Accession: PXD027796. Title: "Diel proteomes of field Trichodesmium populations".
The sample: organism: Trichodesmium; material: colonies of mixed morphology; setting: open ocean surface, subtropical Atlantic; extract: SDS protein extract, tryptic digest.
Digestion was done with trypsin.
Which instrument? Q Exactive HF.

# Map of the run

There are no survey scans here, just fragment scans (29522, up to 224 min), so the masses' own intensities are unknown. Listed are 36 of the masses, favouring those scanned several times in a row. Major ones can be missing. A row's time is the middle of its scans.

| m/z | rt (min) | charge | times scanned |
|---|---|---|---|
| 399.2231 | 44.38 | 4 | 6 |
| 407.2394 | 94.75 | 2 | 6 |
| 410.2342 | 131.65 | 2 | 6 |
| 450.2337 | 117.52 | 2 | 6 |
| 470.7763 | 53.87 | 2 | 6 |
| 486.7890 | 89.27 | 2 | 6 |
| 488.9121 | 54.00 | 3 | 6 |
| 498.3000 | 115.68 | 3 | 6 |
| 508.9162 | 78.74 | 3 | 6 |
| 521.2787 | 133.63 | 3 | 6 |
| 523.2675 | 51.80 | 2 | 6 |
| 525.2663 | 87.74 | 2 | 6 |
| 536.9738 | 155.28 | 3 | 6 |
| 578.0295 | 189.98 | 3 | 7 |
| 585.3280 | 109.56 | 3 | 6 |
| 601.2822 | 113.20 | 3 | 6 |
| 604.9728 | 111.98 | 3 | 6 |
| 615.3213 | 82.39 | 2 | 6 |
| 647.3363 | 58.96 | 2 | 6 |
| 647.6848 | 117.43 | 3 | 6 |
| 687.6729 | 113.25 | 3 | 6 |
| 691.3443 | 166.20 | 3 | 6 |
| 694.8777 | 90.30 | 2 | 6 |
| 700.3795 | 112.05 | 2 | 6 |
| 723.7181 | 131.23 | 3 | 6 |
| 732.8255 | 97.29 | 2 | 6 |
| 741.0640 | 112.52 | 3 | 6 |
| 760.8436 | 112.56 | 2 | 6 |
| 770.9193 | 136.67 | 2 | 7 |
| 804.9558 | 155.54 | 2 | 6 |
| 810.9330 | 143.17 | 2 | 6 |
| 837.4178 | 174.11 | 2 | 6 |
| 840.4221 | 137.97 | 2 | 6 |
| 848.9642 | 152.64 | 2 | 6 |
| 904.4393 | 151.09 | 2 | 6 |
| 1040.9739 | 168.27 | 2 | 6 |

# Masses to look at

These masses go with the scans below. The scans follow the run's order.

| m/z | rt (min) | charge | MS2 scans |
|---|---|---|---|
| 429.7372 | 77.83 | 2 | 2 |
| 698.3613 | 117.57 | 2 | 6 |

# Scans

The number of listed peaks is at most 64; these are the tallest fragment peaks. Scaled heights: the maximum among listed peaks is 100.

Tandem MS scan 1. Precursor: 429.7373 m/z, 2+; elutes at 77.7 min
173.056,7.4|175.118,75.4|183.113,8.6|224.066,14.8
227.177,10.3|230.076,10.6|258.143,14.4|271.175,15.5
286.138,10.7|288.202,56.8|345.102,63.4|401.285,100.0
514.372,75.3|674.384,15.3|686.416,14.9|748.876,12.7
Assigned peaks:
175.118 → y1 +R
288.202 → y2 +L
401.285 → y3 +I
514.372 → y4 +I
686.416 → y6 +GD
173.056 → b1 +(cam)-D
230.076 → b2 +G
345.102 → b3 +D
271.175 → y2-17
227.177 → int. II
286.138 → int. GDI
Suggested sequence: (cam)-DGDIILR
Probability correct: 0.85
Not ruled out: none

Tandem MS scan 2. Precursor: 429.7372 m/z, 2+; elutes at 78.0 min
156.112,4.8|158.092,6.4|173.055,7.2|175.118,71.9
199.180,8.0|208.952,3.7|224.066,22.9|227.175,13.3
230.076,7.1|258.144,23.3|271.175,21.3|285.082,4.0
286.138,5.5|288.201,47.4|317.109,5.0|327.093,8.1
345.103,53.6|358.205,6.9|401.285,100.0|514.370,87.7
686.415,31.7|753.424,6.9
Same precursor as scan 1 and at about the same time. Recurring here: that scan's b1, b2, b3, y1, y2, y3, y4 and y6.
Assigned peaks:
175.118 → y1 +R
288.201 → y2 +L
401.285 → y3 +I
514.370 → y4 +I
686.415 → y6 +GD
173.055 → b1 +(cam)-D
230.076 → b2 +G
345.103 → b3 +D
158.092 → y1-17
271.175 → y2-17
327.093 → b3-18
317.109 → a3
199.180 → int. II-28
227.175 → int. II
286.138 → int. GDI
Suggested sequence: (cam)-DGDIILR
Probability correct: 0.80
Not ruled out: D(cam)GDIILR (confidence 0.05)
The peaks do not settle the modification site.

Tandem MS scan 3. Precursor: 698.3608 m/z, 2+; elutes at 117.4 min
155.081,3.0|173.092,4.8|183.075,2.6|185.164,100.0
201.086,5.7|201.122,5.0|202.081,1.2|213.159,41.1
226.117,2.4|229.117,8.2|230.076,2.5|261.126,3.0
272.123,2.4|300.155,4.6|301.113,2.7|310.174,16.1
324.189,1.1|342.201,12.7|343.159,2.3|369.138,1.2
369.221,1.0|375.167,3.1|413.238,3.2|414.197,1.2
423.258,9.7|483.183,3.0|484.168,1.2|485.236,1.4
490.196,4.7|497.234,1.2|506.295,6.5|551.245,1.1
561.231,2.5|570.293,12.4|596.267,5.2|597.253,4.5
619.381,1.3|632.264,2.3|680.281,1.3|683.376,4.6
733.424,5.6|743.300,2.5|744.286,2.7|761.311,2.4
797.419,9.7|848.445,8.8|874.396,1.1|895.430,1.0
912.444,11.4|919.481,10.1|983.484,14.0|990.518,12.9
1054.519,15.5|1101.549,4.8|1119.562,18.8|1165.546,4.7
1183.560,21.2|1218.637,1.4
Assigned peaks:
310.174 → y2 +YK
423.258 → y3 +I
570.293 → y4 +M(ox)
683.376 → y5 +L
797.419 → y6 +N
912.444 → y7 +D
983.484 → y8 +A
1054.519 → y9 +A
1183.560 → y10 +E
213.159 → b2 +LV
342.201 → b3 +E
413.238 → b4 +A
506.295 → y4-64
619.381 → y5-64
733.424 → y6-64
848.445 → y7-64
919.481 → y8-64
990.518 → y9-64
1119.562 → y10-64
1165.546 → y10-18
1218.637 → y11-64
324.189 → b3-18
185.164 → a2
173.092 → int. EA-28
183.075 → int. EA-18
201.086 → int. EA
201.122 → int. VE-28
202.081 → int. DN-28
229.117 → int. VE
230.076 → int. DN
261.126 → int. LM(ox)
272.123 → int. EAA
300.155 → int. VEA
301.113 → int. ADN
343.159 → int. DNL
375.167 → int. NLM(ox)
414.197 → int. ADNL
490.196 → int. DNLM(ox)
Suggested sequence: LVEAADNLM(ox)IYK
Probability correct: 0.99
Not ruled out: none

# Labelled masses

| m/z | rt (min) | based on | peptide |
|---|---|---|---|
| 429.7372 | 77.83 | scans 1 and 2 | (cam)-DGDIILR |
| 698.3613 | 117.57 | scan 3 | LVEAADNLM(ox)IYK |